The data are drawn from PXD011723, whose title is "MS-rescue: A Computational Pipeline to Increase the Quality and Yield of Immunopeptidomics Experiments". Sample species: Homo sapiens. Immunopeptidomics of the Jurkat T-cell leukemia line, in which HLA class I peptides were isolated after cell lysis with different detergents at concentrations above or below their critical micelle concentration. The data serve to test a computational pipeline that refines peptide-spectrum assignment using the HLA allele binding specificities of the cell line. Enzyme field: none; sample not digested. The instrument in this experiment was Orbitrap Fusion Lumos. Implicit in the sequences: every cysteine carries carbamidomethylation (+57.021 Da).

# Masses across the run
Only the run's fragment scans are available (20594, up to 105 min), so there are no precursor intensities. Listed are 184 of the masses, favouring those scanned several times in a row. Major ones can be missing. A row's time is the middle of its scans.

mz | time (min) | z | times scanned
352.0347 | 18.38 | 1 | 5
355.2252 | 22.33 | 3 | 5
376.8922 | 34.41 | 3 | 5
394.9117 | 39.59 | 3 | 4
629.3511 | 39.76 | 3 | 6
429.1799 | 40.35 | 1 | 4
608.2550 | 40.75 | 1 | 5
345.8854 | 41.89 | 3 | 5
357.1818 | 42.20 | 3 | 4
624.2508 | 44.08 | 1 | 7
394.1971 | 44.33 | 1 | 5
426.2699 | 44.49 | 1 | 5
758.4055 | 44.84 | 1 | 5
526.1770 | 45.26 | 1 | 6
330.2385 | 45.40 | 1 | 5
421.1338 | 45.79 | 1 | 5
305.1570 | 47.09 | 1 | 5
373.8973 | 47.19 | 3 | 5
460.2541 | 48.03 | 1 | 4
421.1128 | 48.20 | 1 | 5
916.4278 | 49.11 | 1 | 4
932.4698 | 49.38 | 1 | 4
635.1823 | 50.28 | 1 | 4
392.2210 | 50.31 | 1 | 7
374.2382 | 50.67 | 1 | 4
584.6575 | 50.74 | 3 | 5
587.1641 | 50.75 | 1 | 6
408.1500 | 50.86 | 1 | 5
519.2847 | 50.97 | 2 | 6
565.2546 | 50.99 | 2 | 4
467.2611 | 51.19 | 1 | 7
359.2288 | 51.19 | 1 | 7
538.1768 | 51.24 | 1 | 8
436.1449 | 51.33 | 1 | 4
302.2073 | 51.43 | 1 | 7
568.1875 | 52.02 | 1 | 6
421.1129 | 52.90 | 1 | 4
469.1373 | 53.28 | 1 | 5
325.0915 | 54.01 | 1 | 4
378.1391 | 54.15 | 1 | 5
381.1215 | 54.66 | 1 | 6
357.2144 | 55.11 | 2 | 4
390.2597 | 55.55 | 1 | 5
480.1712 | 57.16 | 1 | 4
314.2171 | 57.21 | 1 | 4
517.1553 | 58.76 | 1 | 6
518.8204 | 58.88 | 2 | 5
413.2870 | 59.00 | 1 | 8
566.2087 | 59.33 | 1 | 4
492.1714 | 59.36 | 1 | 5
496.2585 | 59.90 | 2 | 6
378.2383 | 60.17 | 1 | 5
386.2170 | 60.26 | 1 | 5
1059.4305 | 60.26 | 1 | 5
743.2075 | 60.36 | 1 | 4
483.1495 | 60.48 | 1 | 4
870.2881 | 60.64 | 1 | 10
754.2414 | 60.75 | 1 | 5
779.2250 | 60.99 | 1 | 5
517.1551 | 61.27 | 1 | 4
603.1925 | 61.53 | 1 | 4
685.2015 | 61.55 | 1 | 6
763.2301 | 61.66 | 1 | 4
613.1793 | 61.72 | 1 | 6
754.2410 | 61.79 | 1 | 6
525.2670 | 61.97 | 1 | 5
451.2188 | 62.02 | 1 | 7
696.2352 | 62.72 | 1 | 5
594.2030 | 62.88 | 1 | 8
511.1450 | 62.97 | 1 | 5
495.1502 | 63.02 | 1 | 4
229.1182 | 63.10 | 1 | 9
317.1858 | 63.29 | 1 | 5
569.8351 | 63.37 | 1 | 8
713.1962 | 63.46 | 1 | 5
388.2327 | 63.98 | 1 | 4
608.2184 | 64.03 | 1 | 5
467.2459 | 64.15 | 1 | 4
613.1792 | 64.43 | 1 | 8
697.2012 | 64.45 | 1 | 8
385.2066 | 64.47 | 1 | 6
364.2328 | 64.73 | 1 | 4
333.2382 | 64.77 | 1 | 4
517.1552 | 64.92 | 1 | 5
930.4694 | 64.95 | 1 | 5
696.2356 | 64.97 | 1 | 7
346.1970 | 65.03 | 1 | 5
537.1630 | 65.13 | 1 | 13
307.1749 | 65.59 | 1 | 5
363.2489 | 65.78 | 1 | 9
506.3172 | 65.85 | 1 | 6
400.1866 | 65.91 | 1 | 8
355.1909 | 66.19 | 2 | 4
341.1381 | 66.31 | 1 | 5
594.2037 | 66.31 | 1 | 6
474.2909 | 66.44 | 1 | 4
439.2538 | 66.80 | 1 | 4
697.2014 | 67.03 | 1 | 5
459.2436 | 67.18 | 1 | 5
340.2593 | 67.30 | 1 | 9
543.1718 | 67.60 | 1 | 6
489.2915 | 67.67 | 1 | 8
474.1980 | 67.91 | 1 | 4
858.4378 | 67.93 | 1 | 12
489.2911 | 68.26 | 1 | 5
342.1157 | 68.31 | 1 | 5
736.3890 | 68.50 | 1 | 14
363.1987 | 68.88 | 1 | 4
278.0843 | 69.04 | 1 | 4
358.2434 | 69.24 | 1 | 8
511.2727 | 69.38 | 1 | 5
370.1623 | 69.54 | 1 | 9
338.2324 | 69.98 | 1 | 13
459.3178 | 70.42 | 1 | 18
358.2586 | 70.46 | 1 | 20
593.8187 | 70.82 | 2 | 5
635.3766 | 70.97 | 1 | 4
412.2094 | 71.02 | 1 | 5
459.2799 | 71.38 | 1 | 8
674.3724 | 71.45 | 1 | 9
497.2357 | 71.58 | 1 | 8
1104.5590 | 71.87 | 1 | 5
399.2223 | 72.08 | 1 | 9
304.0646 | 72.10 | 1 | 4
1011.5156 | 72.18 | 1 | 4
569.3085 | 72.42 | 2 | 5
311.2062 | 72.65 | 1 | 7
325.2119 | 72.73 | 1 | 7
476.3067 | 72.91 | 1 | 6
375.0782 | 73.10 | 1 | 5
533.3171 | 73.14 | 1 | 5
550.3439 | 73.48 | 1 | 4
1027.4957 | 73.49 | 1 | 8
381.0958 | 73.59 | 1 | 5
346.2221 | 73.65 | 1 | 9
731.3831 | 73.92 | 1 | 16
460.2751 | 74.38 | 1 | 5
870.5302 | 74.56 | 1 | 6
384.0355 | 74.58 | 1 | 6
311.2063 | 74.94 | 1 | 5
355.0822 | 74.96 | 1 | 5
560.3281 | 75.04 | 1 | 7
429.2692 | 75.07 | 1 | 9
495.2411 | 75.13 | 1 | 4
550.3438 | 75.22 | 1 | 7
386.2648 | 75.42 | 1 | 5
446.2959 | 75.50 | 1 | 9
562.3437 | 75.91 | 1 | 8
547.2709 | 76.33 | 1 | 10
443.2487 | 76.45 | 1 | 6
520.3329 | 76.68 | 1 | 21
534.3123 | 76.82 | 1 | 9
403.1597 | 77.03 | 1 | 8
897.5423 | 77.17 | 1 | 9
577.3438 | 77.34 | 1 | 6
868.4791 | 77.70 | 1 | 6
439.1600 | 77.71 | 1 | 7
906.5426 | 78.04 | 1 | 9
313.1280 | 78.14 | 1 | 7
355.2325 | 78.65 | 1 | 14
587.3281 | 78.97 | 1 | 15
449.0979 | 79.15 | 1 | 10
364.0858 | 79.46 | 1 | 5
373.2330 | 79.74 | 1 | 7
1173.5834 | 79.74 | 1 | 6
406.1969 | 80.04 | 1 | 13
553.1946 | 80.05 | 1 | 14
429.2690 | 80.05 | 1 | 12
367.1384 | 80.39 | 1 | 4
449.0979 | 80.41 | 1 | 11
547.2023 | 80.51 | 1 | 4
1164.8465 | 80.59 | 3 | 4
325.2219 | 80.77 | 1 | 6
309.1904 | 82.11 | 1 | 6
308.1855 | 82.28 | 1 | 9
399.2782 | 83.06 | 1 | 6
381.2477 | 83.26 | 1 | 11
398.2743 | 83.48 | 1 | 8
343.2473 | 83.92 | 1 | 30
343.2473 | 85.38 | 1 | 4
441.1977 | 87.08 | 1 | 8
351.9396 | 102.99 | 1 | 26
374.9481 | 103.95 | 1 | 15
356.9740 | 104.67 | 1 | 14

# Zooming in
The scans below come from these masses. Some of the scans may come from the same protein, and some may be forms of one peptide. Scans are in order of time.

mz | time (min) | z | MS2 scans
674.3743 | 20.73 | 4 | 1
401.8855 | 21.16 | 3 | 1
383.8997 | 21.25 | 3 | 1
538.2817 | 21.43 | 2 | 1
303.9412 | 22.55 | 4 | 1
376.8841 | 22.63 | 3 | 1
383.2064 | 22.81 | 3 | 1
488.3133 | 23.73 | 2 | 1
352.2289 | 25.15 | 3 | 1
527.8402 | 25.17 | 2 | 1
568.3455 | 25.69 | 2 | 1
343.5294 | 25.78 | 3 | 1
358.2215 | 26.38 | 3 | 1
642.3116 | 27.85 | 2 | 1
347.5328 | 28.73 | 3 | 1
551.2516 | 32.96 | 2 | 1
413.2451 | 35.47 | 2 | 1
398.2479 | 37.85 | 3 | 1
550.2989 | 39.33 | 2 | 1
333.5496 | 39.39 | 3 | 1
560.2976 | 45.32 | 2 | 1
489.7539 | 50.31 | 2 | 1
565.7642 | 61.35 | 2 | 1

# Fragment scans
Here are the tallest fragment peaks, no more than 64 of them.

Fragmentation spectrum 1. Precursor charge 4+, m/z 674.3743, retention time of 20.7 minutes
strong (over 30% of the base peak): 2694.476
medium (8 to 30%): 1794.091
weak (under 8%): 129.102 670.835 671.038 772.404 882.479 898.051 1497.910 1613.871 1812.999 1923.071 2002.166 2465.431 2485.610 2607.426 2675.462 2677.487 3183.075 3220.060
Matches: {"PKRKAEGDAKGDKAKVKDEPQRRS": "60%"}
Protein: Non-histone chromosomal protein HMG-17 (HMGN2, P05204), if the peptide is right
Assignments: 772.404 -> y6, 882.479 -> b8, 1613.871 -> y14, 1812.999 -> y16, 1923.071 -> b18, 2694.476 -> parent

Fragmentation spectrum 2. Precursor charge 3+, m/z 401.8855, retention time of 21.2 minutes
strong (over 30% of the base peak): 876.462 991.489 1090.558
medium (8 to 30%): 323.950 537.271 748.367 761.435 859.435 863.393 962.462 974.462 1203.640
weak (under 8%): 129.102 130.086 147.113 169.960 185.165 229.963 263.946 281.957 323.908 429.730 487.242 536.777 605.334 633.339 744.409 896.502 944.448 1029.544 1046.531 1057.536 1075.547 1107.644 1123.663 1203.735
Matches: {"IVDDRGRSTGK": "99%"}
Protein: Splicing factor, proline- and glutamine-rich (SFPQ, P23246)
Assignments: 129.102 -> y1-H2O, 130.086 -> y1-NH3, 147.113 -> y1, 185.165 -> a2, 429.730 -> y8-H2O 2+, 487.242 -> y9-H2O 2+, 536.777 -> y10-H2O 2+, 537.271 -> y10-NH3 2+, 605.334 -> y6, 744.409 -> y7-NH3, 761.435 -> y7, 859.435 -> y8-NH3, 876.462 -> y8, 974.462 -> y9-NH3, 991.489 -> y9, 1029.544 -> a10, 1057.536 -> b10, 1090.558 -> y10, 1203.640 -> parent

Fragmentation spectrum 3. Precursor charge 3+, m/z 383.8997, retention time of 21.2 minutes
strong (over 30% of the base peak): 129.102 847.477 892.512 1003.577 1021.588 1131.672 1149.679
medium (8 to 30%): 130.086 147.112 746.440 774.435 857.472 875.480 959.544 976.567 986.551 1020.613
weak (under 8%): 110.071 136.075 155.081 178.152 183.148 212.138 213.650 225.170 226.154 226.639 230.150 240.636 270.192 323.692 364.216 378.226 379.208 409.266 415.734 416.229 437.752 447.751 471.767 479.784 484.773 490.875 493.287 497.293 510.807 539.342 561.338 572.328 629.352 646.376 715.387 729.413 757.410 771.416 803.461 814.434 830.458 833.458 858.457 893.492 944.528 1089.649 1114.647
Matches: {"RIRYGQTKK": "99%"}
Protein: Serine--tRNA ligase, cytoplasmic (SARS1, P49591)
Assignments: 129.102 -> y1-H2O, 130.086 -> y1-NH3, 136.075 -> immonium Y, 147.112 -> y1, 213.650 -> b3 2+, 270.192 -> b2, 323.692 -> b5 2+, 378.226 -> parent-NH3 3+, 379.208 -> b6-NH3 2+, 409.266 -> b3-NH3, 493.287 -> b8-H2O 2+, 497.293 -> y8 2+, 561.338 -> y5, 572.328 -> b4-NH3, 629.352 -> b5-NH3, 646.376 -> b5, 746.440 -> a6, 757.410 -> b6-NH3, 774.435 -> b6, 857.472 -> b7-H2O, 858.457 -> b7-NH3, 875.480 -> b7, 986.551 -> b8-NH3, 1003.577 -> b8, 1149.679 -> parent

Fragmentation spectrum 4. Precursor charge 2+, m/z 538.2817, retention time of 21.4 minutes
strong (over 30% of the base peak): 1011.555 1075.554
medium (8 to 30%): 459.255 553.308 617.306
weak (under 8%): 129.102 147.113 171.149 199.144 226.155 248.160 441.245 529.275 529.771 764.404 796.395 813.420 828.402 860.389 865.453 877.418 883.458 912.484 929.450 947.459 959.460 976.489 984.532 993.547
Matches: {"VVM[+15.9949]RDPNTK": "99%"}
Protein: Heterogeneous nuclear ribonucleoprotein A1 (HNRNPA1, P09651) (or a close relative)
Assignments: 129.102 -> y1-H2O, 147.113 -> y1, 171.149 -> a2, 199.144 -> b2, 248.160 -> y2, 441.245 -> y4-H2O, 459.255 -> y4, 529.275 -> parent-H2O 2+, 529.771 -> parent-NH3 2+, 553.308 -> b5-CH4SO, 617.306 -> b5, 764.404 -> b7-CH4SO, 813.420 -> y7-CH4SO, 828.402 -> b7, 860.389 -> y7-NH3, 865.453 -> b8-CH4SO, 877.418 -> y7, 912.484 -> y8-CH4SO, 929.450 -> b8, 959.460 -> y8-NH3, 976.489 -> y8, 1075.554 -> parent

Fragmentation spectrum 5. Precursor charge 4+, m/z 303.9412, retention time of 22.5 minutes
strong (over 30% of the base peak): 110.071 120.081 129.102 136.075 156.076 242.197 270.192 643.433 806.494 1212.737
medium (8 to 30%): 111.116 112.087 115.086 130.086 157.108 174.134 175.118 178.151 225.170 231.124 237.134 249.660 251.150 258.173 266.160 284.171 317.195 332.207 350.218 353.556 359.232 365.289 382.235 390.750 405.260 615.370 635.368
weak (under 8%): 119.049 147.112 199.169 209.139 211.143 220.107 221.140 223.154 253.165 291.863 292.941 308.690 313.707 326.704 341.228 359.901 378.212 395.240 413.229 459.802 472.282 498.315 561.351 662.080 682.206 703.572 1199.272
Matches: {"RLYKRALRH": "99%"}
Protein: NADH dehydrogenase [ubiquinone] 1 beta subcomplex subunit 9 (NDUFB9, Q9Y6M9)
Assignments: 110.071 -> immonium H, 112.087 -> immonium R-NH3, 136.075 -> immonium Y, 156.076 -> y1, 242.197 -> a2, 253.165 -> b2-NH3, 270.192 -> b2, 326.704 -> y5 2+, 341.228 -> RAL internal, 359.232 -> b5 2+, 382.235 -> y6-NH3 2+, 390.750 -> y6 2+, 405.260 -> a3, 472.282 -> y7 2+, 561.351 -> b4, 635.368 -> y5-NH3, 1212.737 -> parent

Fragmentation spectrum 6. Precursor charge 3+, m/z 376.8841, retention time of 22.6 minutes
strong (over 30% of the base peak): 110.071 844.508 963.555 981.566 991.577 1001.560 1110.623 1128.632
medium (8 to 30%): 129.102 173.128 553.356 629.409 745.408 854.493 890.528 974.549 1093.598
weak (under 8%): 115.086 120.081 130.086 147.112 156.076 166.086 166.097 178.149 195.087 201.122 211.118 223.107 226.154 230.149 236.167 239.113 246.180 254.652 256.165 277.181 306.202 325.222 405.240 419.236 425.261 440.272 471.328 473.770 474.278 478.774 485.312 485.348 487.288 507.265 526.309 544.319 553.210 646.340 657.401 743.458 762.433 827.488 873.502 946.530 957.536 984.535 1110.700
Matches: {"HTKVRAGRGF": "99%"}
Protein: Large ribosomal subunit protein eL13 (RPL13, P26373)
Assignments: 110.071 -> immonium H, 120.081 -> immonium F, 166.086 -> y1, 211.118 -> a2, 223.107 -> y2, 230.149 -> TK internal, 239.113 -> b2, 473.770 -> b9-NH3 2+, 487.288 -> y9-H2O 2+, 507.265 -> y5, 646.340 -> y6-NH3, 745.408 -> y7-NH3, 762.433 -> y7, 873.502 -> y8-NH3, 890.528 -> y8, 946.530 -> b9-NH3, 963.555 -> b9, 974.549 -> y9-NH3, 991.577 -> y9, 1128.632 -> parent

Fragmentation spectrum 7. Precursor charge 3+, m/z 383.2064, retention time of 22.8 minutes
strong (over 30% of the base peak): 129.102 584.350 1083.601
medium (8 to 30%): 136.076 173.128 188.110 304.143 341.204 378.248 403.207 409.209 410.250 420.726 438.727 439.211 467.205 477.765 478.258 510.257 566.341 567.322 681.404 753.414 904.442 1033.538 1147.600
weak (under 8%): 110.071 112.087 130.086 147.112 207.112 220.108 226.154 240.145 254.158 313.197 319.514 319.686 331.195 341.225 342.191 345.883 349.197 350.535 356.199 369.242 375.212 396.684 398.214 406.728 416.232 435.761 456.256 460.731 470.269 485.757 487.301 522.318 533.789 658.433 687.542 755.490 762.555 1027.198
Matches: {"RM[+15.9949]YPPRSPK": "99%"}
Protein: Ataxin-2-like protein (ATXN2L, Q8WWM7)
Assignments: 112.087 -> immonium R-NH3, 129.102 -> y1-H2O, 130.086 -> y1-NH3, 136.076 -> immonium Y, 147.112 -> y1, 226.154 -> y2-H2O, 240.145 -> b2-CH4SO, 304.143 -> b2, 331.195 -> y3, 341.204 -> y6 2+, 403.207 -> b3-CH4SO, 409.209 -> b6 2+, 439.211 -> a3, 467.205 -> b3, 470.269 -> y4-NH3, 487.301 -> y4, 566.341 -> y5-H2O, 567.322 -> y5-NH3, 584.350 -> y5, 681.404 -> y6, 753.414 -> b6-CH4SO, 904.442 -> b7, 1147.600 -> parent

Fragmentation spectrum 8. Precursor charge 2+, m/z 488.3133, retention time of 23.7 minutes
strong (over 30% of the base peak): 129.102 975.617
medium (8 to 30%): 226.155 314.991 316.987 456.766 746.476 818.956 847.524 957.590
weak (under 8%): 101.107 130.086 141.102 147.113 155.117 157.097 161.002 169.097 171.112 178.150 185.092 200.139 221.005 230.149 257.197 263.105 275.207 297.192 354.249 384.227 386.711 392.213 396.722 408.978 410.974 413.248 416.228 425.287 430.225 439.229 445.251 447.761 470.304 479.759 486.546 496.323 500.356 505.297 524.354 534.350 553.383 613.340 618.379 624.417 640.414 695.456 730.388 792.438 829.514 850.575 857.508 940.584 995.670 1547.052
Matches: {"KTKLLGSTK": "99%"}
Protein: Caskin-2 (CASKIN2, Q8WXE0)
Assignments: 101.107 -> a1, 129.102 -> y1-H2O, 130.086 -> y1-NH3, 147.113 -> y1, 230.149 -> b2, 392.213 -> y4, 505.297 -> y5, 618.379 -> y6, 746.476 -> y7, 829.514 -> b8, 847.524 -> y8, 975.617 -> parent

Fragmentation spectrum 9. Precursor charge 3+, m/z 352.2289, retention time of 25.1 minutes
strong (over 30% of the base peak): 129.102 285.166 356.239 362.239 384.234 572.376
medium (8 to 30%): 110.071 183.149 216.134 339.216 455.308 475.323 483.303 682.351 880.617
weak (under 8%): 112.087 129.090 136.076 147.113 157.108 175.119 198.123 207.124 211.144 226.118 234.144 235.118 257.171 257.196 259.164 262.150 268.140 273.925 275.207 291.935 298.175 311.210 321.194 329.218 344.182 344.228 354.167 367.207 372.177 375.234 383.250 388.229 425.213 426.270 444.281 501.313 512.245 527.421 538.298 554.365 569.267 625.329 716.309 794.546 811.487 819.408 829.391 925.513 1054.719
Matches: {"RQVVPISKK": "99%"}
Protein: Ribosomal RNA processing protein 36 homolog (RRP36, Q96EU6)
Assignments: 112.087 -> immonium R-NH3, 129.102 -> y1-H2O, 147.113 -> y1, 183.149 -> PI-CO internal, 198.123 -> SK-H2O internal, 211.144 -> PI internal, 216.134 -> SK internal, 257.171 -> a2, 257.196 -> y2-H2O, 268.140 -> b2-NH3, 275.207 -> y2, 285.166 -> b2, 298.175 -> PIS internal, 329.218 -> ISK internal, 344.228 -> y3-H2O, 356.239 -> a3, 362.239 -> y3, 367.207 -> b3-NH3, 384.234 -> b3, 426.270 -> PISK internal, 455.308 -> a4, 475.323 -> y4, 483.303 -> b4, 554.365 -> y5-H2O, 572.376 -> y5
Likely co-fragmented peptide: HPHGSYSRL [z=3] - 235.118 -> b2, 372.177 -> b3, 375.234 -> y3, 538.298 -> y4, 625.329 -> y5, 682.351 -> y6, 819.408 -> y7

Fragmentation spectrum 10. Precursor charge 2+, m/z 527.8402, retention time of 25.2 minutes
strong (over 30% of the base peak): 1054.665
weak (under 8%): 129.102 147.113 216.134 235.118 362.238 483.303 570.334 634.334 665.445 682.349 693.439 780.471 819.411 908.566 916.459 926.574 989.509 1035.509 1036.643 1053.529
The same neutral mass as scan 9, at another charge and at about the same time. The peaks in common include that scan's b4, y1 and y3.
Matches: {"RQVVPISKK": "90%"}
Protein: Ribosomal RNA processing protein 36 homolog (RRP36, Q96EU6)
Assignments: 129.102 -> y1-H2O, 147.113 -> y1, 362.238 -> y3, 483.303 -> b4, 665.445 -> a6, 693.439 -> b6, 780.471 -> b7, 908.566 -> b8, 1054.665 -> parent

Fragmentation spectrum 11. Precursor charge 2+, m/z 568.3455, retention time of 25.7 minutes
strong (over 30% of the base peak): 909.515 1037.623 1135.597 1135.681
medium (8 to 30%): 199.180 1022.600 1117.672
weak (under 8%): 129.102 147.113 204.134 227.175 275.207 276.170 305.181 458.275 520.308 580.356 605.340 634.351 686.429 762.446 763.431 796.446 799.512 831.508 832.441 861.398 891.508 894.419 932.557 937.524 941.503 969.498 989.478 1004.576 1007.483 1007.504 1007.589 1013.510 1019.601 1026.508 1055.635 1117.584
Matches: {"IIFKNSKTGK": "99%"}
Protein: FACT complex subunit SSRP1 (SSRP1, Q08945)
Assignments: 129.102 -> y1-H2O, 147.113 -> y1, 199.180 -> a2, 204.134 -> y2, 227.175 -> b2, 305.181 -> y3, 458.275 -> KNSK internal, 520.308 -> y5, 634.351 -> y6, 762.446 -> y7, 831.508 -> b7, 891.508 -> y8-H2O, 909.515 -> y8, 932.557 -> b8, 1022.600 -> y9, 1135.681 -> parent

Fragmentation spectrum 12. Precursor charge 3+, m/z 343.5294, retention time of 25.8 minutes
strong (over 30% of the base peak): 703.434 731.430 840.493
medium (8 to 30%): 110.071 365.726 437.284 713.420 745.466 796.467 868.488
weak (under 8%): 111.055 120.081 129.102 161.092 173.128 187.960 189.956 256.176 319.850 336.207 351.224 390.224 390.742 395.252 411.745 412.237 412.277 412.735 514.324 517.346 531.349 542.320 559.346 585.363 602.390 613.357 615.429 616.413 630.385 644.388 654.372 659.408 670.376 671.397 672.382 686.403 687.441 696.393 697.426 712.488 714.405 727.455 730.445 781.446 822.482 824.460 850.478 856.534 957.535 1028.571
Matches: {"RVRFATHAA": "99%"}
Protein: Splicing factor, proline- and glutamine-rich (SFPQ, P23246)
Assignments: 110.071 -> immonium H, 120.081 -> b2-NH3 2+, 161.092 -> y2, 256.176 -> b2, 395.252 -> b3-NH3, 412.277 -> b3, 531.349 -> a4, 542.320 -> b4-NH3, 559.346 -> b4, 602.390 -> a5, 613.357 -> b5-NH3, 630.385 -> b5, 703.434 -> a6, 713.420 -> b6-H2O, 714.405 -> b6-NH3, 731.430 -> b6, 840.493 -> a7, 850.478 -> b7-H2O, 868.488 -> b7, 1028.571 -> parent

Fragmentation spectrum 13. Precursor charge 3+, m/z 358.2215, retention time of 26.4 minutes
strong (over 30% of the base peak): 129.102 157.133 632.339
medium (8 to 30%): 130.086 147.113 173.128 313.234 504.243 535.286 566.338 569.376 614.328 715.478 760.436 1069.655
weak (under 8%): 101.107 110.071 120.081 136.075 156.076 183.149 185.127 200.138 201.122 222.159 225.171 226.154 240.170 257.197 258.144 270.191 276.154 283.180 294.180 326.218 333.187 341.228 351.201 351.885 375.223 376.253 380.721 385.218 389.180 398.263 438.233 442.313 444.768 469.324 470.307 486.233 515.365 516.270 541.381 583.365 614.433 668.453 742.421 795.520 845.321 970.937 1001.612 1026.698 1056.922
Matches: {"AIKKPPSGFK": "99%"}
Protein: Death-inducer obliterator 1 (DIDO1, Q9BTC0)
Assignments: 101.107 -> immonium K, 120.081 -> immonium F, 129.102 -> y1-H2O, 130.086 -> y1-NH3, 147.113 -> y1, 157.133 -> a2, 185.127 -> b2, 226.154 -> KP internal, 257.197 -> KK internal, 294.180 -> y2, 351.201 -> y3, 380.721 -> y7 2+, 389.180 -> PSGF internal, 438.233 -> y4, 444.768 -> y8 2+, 486.233 -> PPSGF internal, 535.286 -> y5, 614.328 -> y6-H2O, 632.339 -> y6, 742.421 -> y7-H2O, 760.436 -> y7, 1001.612 -> y9
Likely co-fragmented peptide: RIAKNLVEK [z=3] - 270.191 -> b2, 276.154 -> y2, 341.228 -> b3, 375.223 -> y3, 469.324 -> b4, 583.365 -> b5, 795.520 -> b7

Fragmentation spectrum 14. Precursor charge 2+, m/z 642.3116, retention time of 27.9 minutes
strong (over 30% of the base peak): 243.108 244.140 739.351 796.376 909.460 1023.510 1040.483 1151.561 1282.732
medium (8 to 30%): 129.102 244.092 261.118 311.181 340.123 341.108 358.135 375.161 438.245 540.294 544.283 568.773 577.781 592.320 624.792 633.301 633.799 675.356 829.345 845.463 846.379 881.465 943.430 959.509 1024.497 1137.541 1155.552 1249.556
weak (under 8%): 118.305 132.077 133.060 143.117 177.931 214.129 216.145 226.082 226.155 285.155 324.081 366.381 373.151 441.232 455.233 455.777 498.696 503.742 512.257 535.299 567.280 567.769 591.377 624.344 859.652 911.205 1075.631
Matches: {"RSPPPGM[+15.9949]GLNQN": "99%"}
Protein: Splicing factor, proline- and glutamine-rich (SFPQ, P23246)
Assignments: 133.060 -> y1, 216.145 -> a2, 243.108 -> y2-H2O, 244.092 -> y2-NH3, 244.140 -> b2, 261.118 -> y2, 285.155 -> GLN internal, 358.135 -> y3-NH3, 375.161 -> y3, 438.245 -> b4, 455.233 -> b9 2+, 503.742 -> b10-NH3 2+, 512.257 -> b10 2+, 535.299 -> b5, 567.280 -> b11-H2O 2+, 567.769 -> b11-NH3 2+, 592.320 -> b6, 633.301 -> parent-H2O 2+, 633.799 -> parent-NH3 2+, 675.356 -> b7-CH4SO, 739.351 -> b7, 796.376 -> b8, 829.345 -> y8-NH3, 845.463 -> b9-CH4SO, 846.379 -> y8, 881.465 -> a9, 909.460 -> b9, 943.430 -> y9, 959.509 -> b10-CH4SO, 1023.510 -> b10, 1040.483 -> y10, 1151.561 -> b11

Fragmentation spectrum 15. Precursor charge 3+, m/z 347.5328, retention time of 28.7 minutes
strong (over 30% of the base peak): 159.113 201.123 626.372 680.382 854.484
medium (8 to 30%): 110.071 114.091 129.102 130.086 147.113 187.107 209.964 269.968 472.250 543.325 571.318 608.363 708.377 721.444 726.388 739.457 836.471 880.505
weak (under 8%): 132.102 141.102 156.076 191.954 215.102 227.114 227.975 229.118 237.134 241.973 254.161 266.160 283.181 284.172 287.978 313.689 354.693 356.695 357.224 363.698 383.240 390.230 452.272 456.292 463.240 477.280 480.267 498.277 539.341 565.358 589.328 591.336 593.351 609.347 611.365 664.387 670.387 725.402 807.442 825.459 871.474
Matches: {"SVDLSRVHK": "99%"}
Protein: Activating signal cointegrator 1 complex subunit 2 (ASCC2, Q9H1I8)
Assignments: 110.071 -> immonium H, 129.102 -> y1-H2O, 130.086 -> y1-NH3, 147.113 -> y1, 159.113 -> a2, 187.107 -> b2, 201.123 -> LS internal, 215.102 -> VD internal, 229.118 -> DL internal, 237.134 -> VH internal, 266.160 -> y2-H2O, 284.172 -> y2, 313.689 -> y5 2+, 357.224 -> LSR internal, 383.240 -> y3, 456.292 -> LSRV internal, 472.250 -> DLSR internal, 477.280 -> y8 2+, 480.267 -> SRVH internal, 539.341 -> y4, 608.363 -> y5-H2O, 609.347 -> y5-NH3, 626.372 -> y5, 721.444 -> y6-H2O, 739.457 -> y6, 836.471 -> y7-H2O, 854.484 -> y7

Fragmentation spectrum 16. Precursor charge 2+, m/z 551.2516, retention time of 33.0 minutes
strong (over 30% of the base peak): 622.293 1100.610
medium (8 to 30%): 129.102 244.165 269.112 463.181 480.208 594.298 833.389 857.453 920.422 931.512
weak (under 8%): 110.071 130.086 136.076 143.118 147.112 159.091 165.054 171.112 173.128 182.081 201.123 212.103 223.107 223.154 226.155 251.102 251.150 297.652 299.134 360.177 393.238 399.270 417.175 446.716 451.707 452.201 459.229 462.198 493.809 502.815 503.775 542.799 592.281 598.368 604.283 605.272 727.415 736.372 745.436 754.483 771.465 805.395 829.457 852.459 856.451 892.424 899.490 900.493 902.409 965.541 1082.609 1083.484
Matches: {"SRQSYPNSY": "99%"}
Protein: Solute carrier family 35 member E1 (SLC35E1, Q96K37)
Assignments: 136.076 -> immonium Y, 182.081 -> y1, 251.102 -> y2-H2O, 269.112 -> y2, 299.134 -> PNS internal, 360.177 -> b6 2+, 451.707 -> b8-H2O 2+, 452.201 -> b8-NH3 2+, 459.229 -> b4, 462.198 -> y4-H2O, 463.181 -> y4-NH3, 480.208 -> y4, 594.298 -> a5, 604.283 -> b5-H2O, 605.272 -> b5-NH3, 622.293 -> b5, 805.395 -> a7, 833.389 -> b7, 892.424 -> a8, 902.409 -> b8-H2O, 920.422 -> b8

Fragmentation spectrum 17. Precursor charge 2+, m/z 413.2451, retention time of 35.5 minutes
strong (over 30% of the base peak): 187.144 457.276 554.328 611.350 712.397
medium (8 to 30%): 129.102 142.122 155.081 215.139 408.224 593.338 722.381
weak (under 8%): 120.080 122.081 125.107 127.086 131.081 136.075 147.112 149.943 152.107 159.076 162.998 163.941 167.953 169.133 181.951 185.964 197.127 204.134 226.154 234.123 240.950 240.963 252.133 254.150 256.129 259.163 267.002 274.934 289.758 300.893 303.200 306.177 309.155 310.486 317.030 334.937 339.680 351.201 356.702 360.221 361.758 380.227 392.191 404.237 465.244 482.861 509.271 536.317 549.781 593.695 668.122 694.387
Matches: {"LTGPPGVGK": "99%"}
Protein: Cancer-related nucleoside-triphosphatase (NTPCR, Q9BSD7)
Assignments: 127.086 -> GP-CO internal, 129.102 -> y1-H2O, 131.081 -> TG-CO internal, 147.112 -> y1, 155.081 -> GP internal, 159.076 -> TG internal, 187.144 -> a2, 197.127 -> b2-H2O, 204.134 -> y2, 215.139 -> b2, 252.133 -> GPP internal, 254.150 -> b3-H2O, 256.129 -> TGP internal, 303.200 -> y3, 306.177 -> y7 2+, 309.155 -> GPPG internal, 351.201 -> b4-H2O, 356.702 -> y8 2+, 360.221 -> y4, 404.237 -> parent-H2O 2+, 408.224 -> PPGVG internal, 457.276 -> y5, 554.328 -> y6, 611.350 -> y7, 694.387 -> y8-H2O, 712.397 -> y8

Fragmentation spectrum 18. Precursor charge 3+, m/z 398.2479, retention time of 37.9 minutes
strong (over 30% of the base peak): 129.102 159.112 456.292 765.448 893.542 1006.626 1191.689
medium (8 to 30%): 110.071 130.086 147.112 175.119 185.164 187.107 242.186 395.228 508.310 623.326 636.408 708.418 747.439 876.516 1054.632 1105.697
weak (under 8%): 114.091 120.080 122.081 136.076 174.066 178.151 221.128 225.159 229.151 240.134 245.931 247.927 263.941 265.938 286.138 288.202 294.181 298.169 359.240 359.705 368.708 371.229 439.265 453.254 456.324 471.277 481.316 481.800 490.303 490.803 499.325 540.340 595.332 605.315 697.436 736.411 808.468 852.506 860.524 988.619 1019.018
Matches: {"SVLKEKITFK": "99%"}
Protein: 5'-3' exoribonuclease 1 (XRN1, Q8IZH2)
Assignments: 120.080 -> immonium F, 129.102 -> y1-H2O, 130.086 -> y1-NH3, 147.112 -> y1, 159.112 -> a2, 187.107 -> b2, 242.186 -> LK internal, 294.181 -> y2, 371.229 -> LKE internal, 395.228 -> y3, 490.303 -> y4-H2O, 499.325 -> LKEK internal, 508.310 -> y4, 636.408 -> y5, 747.439 -> y6-H2O, 765.448 -> y6, 876.516 -> y7-NH3, 893.542 -> y7, 988.619 -> y8-H2O, 1006.626 -> y8, 1105.697 -> y9

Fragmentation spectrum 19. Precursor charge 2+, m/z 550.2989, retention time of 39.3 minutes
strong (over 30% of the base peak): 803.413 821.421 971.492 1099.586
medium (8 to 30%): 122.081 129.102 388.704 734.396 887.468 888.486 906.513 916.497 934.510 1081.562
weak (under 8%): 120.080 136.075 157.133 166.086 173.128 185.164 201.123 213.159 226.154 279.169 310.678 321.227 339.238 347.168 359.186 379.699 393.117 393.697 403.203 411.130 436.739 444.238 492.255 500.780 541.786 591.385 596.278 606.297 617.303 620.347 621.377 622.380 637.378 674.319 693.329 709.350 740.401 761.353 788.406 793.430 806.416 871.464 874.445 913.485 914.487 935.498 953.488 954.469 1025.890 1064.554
Matches: {"KPISGHNSLF": "99%"}
Protein: T cell receptor beta variable 12-3 (TRBV12-3, P01733)
Assignments: 120.080 -> immonium F, 166.086 -> y1, 173.128 -> IS-CO internal, 201.123 -> IS internal, 226.154 -> b2, 279.169 -> y2, 310.678 -> b6 2+, 321.227 -> b3-H2O, 339.238 -> b3, 359.186 -> b7-NH3 2+, 492.255 -> PISGH internal, 541.786 -> parent-NH3 2+, 606.297 -> PISGHN internal, 617.303 -> y5, 620.347 -> b6, 674.319 -> y6, 734.396 -> b7, 761.353 -> y7, 793.430 -> a8, 803.413 -> b8-H2O, 821.421 -> b8, 874.445 -> y8, 906.513 -> a9, 916.497 -> b9-H2O, 934.510 -> b9, 953.488 -> y9-H2O, 954.469 -> y9-NH3, 971.492 -> y9, 1099.586 -> parent

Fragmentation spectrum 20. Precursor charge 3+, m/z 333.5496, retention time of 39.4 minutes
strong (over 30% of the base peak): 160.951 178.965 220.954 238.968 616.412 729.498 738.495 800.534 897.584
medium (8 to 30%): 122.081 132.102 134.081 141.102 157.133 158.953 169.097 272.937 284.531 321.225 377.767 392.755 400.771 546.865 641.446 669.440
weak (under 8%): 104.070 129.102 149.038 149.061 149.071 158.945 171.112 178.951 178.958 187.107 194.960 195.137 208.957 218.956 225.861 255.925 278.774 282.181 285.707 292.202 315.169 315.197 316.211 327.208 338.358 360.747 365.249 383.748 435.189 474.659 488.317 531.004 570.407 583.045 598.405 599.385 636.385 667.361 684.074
Matches: {"TPAIKRSIL": "99%"}
Protein: Transcriptional activator Myb (MYB, P10242)
Assignments: 132.102 -> y1, 171.112 -> a2, 282.181 -> PAI internal, 365.249 -> y6 2+, 400.771 -> y7 2+, 488.317 -> y4, 598.405 -> y5-H2O, 599.385 -> y5-NH3, 616.412 -> y5, 729.498 -> y6, 800.534 -> y7, 897.584 -> y8

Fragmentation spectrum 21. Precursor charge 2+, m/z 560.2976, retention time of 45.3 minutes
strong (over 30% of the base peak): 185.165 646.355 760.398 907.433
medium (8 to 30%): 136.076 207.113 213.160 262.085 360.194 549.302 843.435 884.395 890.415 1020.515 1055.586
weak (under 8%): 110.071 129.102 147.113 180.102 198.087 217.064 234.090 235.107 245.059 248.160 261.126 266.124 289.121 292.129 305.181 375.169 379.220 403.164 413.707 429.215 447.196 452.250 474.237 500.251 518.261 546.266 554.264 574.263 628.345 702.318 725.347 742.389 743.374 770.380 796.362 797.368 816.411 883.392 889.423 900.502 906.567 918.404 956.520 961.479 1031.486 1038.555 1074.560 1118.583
Matches: {"VIM[+15.9949]NPPFGTK": "99%"}
Protein: rRNA N(6)-adenosine-methyltransferase METTL5 (METTL5, Q9NRN9)
Assignments: 129.102 -> y1-H2O, 147.113 -> y1, 185.165 -> a2, 213.160 -> b2, 234.090 -> M[+15.9949]N-CO internal, 248.160 -> y2, 261.126 -> IM[+15.9949] internal, 262.085 -> M[+15.9949]N internal, 305.181 -> y3, 360.194 -> b3, 375.169 -> IM[+15.9949]N internal, 452.250 -> y4, 474.237 -> b4, 500.251 -> PPFGT internal, 549.302 -> y5, 554.264 -> b5-NH3, 628.345 -> y6-H2O, 646.355 -> y6, 742.389 -> y7-H2O, 743.374 -> y7-NH3, 760.398 -> y7, 843.435 -> y8-CH4SO, 889.423 -> y8-H2O, 907.433 -> y8, 956.520 -> y9-CH4SO, 1020.515 -> y9
Likely co-fragmented peptide: AYSSYVHQY [z=2] - 235.107 -> b2, 447.196 -> y3, 546.266 -> y4, 796.362 -> y6, 883.392 -> y7

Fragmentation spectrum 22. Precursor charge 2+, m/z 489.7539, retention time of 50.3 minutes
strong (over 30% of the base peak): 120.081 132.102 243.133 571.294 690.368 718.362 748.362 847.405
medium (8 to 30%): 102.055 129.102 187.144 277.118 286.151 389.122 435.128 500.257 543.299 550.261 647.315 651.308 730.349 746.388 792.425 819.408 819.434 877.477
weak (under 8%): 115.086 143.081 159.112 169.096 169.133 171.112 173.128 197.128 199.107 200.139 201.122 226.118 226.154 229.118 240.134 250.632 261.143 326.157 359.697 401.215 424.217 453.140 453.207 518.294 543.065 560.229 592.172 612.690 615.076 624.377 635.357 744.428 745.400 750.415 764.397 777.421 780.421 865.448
Matches: no reliable match

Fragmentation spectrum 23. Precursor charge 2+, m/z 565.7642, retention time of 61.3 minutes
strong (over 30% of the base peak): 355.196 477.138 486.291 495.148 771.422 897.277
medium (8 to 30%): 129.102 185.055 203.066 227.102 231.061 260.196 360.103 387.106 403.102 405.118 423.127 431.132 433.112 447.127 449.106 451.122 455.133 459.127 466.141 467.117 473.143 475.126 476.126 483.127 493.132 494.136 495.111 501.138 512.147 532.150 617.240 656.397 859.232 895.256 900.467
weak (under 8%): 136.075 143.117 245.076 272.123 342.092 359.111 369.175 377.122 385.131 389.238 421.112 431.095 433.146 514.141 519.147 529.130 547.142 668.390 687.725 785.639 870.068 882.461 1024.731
Matches: {"DDEDGLPEKL": "99%"}
Protein: Splicing factor, proline- and glutamine-rich (SFPQ, P23246) (or a close relative)
Assignments: 203.066 -> a2, 231.061 -> b2, 260.196 -> y2, 342.092 -> b3-H2O, 355.196 -> PEK internal, 360.103 -> b3, 389.238 -> y3, 475.126 -> b4, 486.291 -> y4, 514.141 -> b5-H2O, 532.150 -> b5, 656.397 -> y6, 771.422 -> y7, 882.461 -> y8-H2O, 900.467 -> y8

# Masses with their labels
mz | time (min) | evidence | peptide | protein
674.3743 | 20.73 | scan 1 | PKRKAEGDAKGDKAKVKDEPQRRS (uncertain) | HMGN2, if the peptide is right
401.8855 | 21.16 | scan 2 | IVDDRGRSTGK | SFPQ
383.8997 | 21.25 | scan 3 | RIRYGQTKK | SARS1
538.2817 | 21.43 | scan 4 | VVM[+15.9949]RDPNTK | HNRNPA1 (or a close relative)
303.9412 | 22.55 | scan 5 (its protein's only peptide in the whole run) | RLYKRALRH | NDUFB9 (rests on one peptide)
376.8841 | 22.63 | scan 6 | HTKVRAGRGF | RPL13
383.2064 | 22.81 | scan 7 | RM[+15.9949]YPPRSPK | ATXN2L
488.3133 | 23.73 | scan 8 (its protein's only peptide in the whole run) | KTKLLGSTK | CASKIN2 (rests on one peptide)
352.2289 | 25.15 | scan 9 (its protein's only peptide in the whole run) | RQVVPISKK | RRP36 (rests on one peptide)
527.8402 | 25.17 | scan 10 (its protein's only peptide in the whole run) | RQVVPISKK | RRP36 (rests on one peptide)
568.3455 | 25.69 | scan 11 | IIFKNSKTGK | SSRP1
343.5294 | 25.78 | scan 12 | RVRFATHAA | SFPQ
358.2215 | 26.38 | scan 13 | AIKKPPSGFK | DIDO1
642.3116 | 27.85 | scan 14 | RSPPPGM[+15.9949]GLNQN | SFPQ
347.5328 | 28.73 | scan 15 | SVDLSRVHK | ASCC2
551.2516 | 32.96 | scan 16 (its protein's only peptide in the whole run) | SRQSYPNSY | SLC35E1 (rests on one peptide)
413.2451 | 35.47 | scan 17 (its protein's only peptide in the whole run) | LTGPPGVGK | NTPCR (rests on one peptide)
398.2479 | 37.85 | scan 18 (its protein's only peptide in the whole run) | SVLKEKITFK | XRN1 (rests on one peptide)
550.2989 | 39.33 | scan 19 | KPISGHNSLF | TRBV12-3
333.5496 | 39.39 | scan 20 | TPAIKRSIL | MYB
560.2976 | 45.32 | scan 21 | VIM[+15.9949]NPPFGTK | METTL5
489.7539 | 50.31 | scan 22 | not assigned | -
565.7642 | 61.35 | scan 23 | DDEDGLPEKL | SFPQ (or a close relative)

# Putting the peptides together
- Scans 2, 12, 14 and 23: 4 peptides of Splicing factor, proline- and glutamine-rich (SFPQ, P23246). These scans cover residues 32-43, 363-371, 403-413 and 454-463 of its 707 residues. 1 of the peptides could also come from a close relative.